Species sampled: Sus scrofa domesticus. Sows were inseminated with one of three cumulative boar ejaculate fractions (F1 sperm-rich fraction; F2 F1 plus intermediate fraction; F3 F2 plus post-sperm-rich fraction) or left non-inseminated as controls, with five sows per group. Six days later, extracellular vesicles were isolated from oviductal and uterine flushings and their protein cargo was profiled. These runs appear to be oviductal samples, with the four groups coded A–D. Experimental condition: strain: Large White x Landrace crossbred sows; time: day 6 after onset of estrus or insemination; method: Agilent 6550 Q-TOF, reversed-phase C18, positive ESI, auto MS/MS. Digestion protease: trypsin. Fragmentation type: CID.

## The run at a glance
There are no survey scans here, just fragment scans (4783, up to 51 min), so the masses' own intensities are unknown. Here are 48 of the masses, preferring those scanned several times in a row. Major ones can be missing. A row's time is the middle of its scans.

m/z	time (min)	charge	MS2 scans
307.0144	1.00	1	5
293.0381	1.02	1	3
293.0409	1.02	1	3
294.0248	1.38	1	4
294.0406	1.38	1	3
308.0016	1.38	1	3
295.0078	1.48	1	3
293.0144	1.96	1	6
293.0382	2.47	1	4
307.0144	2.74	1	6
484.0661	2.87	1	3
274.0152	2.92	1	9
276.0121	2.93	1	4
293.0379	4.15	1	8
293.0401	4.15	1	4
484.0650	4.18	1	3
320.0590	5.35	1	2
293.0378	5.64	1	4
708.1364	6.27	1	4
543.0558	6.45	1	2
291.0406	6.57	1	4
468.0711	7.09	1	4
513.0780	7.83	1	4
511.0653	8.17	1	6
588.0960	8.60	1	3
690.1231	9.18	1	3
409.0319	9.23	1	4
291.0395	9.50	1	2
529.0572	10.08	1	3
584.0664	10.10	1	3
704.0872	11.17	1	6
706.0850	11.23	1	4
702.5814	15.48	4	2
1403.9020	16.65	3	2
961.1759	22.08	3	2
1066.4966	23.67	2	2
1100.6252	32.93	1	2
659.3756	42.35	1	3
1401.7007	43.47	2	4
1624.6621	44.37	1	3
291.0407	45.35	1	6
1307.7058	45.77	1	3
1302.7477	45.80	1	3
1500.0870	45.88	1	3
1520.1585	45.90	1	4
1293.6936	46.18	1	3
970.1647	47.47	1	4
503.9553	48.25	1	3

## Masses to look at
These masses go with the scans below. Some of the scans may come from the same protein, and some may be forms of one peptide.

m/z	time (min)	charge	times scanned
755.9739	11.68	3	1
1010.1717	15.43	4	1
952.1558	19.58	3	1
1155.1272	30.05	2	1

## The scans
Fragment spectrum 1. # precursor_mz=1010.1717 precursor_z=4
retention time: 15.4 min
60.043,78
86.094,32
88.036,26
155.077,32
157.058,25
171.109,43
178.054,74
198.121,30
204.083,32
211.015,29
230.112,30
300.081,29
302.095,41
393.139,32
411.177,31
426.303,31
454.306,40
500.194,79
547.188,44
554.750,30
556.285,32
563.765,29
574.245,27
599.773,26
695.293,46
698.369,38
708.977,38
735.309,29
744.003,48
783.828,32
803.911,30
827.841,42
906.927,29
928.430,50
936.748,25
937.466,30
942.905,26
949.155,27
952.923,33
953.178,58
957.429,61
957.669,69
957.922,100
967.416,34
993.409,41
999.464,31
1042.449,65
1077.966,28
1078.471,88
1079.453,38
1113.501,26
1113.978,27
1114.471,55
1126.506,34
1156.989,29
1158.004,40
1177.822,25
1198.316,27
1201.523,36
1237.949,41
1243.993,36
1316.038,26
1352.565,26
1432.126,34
Marked peaks: nothing assigned
Possible sequences: no peptide assigned

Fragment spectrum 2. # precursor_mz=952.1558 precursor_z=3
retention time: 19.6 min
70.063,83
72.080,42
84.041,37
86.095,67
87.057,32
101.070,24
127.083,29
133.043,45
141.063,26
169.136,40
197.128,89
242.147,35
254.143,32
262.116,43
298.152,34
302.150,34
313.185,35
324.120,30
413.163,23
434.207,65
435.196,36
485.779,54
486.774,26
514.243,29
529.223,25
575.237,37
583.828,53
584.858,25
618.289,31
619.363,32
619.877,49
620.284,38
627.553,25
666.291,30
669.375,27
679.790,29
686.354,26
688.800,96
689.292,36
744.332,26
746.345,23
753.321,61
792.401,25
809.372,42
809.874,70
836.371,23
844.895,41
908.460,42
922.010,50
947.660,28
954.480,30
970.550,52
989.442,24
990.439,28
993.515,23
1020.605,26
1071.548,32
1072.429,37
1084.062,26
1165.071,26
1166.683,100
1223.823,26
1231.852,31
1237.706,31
Marked peaks: [(970.55, "y9"), (485.78, "y9(2+)"), (1166.68, "y11"), (1237.71, "y12"), (619.36, "y12(2+)"), (434.21, "b4"), (618.29, "b6"), (746.35, "b7"), (989.44, "b9"), (302.15, "b3-H2O"), (313.19, "int QLA"), (70.06, "P immonium"), (72.08, "V immonium"), (86.10, "L/I immonium"), (87.06, "N immonium"), (101.07, "Q immonium"), (133.04, "C(cam) immonium"), (990.44, "b9 isotope")]
Possible sequences:
#1 ATFNPSQDQC(cam)NIQLAPVPEIQSVAVK, 0.90
Protein: Podocalyxin (PODXL, A0A8D0XBD5)

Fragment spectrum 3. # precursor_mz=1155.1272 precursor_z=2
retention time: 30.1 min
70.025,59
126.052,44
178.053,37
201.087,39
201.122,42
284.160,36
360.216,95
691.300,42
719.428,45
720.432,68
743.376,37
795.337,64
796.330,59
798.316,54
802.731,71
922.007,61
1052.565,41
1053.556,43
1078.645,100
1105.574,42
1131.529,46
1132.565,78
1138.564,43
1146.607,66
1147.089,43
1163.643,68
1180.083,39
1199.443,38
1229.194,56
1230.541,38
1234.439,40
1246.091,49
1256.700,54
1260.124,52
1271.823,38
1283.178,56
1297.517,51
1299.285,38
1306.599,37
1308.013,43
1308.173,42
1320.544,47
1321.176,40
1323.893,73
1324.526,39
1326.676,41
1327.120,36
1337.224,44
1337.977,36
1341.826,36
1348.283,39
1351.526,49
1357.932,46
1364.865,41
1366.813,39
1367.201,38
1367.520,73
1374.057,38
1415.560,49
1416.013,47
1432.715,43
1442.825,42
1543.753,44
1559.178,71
Marked peaks: nothing assigned
Possible sequences: no reliable match

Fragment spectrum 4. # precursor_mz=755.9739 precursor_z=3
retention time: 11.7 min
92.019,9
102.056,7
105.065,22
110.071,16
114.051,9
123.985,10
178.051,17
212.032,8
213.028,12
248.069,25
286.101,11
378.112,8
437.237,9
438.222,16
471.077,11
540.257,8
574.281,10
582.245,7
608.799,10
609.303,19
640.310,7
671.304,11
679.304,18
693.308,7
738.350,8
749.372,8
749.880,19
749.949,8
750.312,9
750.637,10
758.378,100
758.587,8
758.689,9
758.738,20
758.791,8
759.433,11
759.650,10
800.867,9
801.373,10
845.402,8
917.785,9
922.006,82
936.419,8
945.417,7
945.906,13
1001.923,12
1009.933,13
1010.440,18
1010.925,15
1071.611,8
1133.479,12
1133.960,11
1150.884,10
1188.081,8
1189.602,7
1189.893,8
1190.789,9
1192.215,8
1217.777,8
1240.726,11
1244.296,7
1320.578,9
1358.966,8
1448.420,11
Marked peaks: [(800.87, "y14(2+)"), (945.42, "y17(2+)"), (1009.93, "y18(2+)"), (248.07, "b2"), (936.42, "y17-H2O(2+)"), (750.31, "precursor-NH3(3+)"), (102.06, "E immonium"), (110.07, "H immonium"), (801.37, "y14(2+) isotope"), (1010.44, "y18(2+) isotope")]
Possible sequences:
#1 SC(cam)ESDSPFPVHPGTAEC(cam)C(cam)TK, 0.60
Protein: Vitamin D-binding protein (GC, A0A8D0T3D6), if the peptide is right

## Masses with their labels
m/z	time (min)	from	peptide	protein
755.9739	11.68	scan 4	SC(cam)ESDSPFPVHPGTAEC(cam)C(cam)TK (uncertain)	Vitamin D-binding protein (A0A8D0T3D6), if the peptide is right
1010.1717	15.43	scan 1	no label	-
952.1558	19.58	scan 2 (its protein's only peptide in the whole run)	ATFNPSQDQC(cam)NIQLAPVPEIQSVAVK	PODXL (rests on one peptide)
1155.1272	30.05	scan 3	no label	-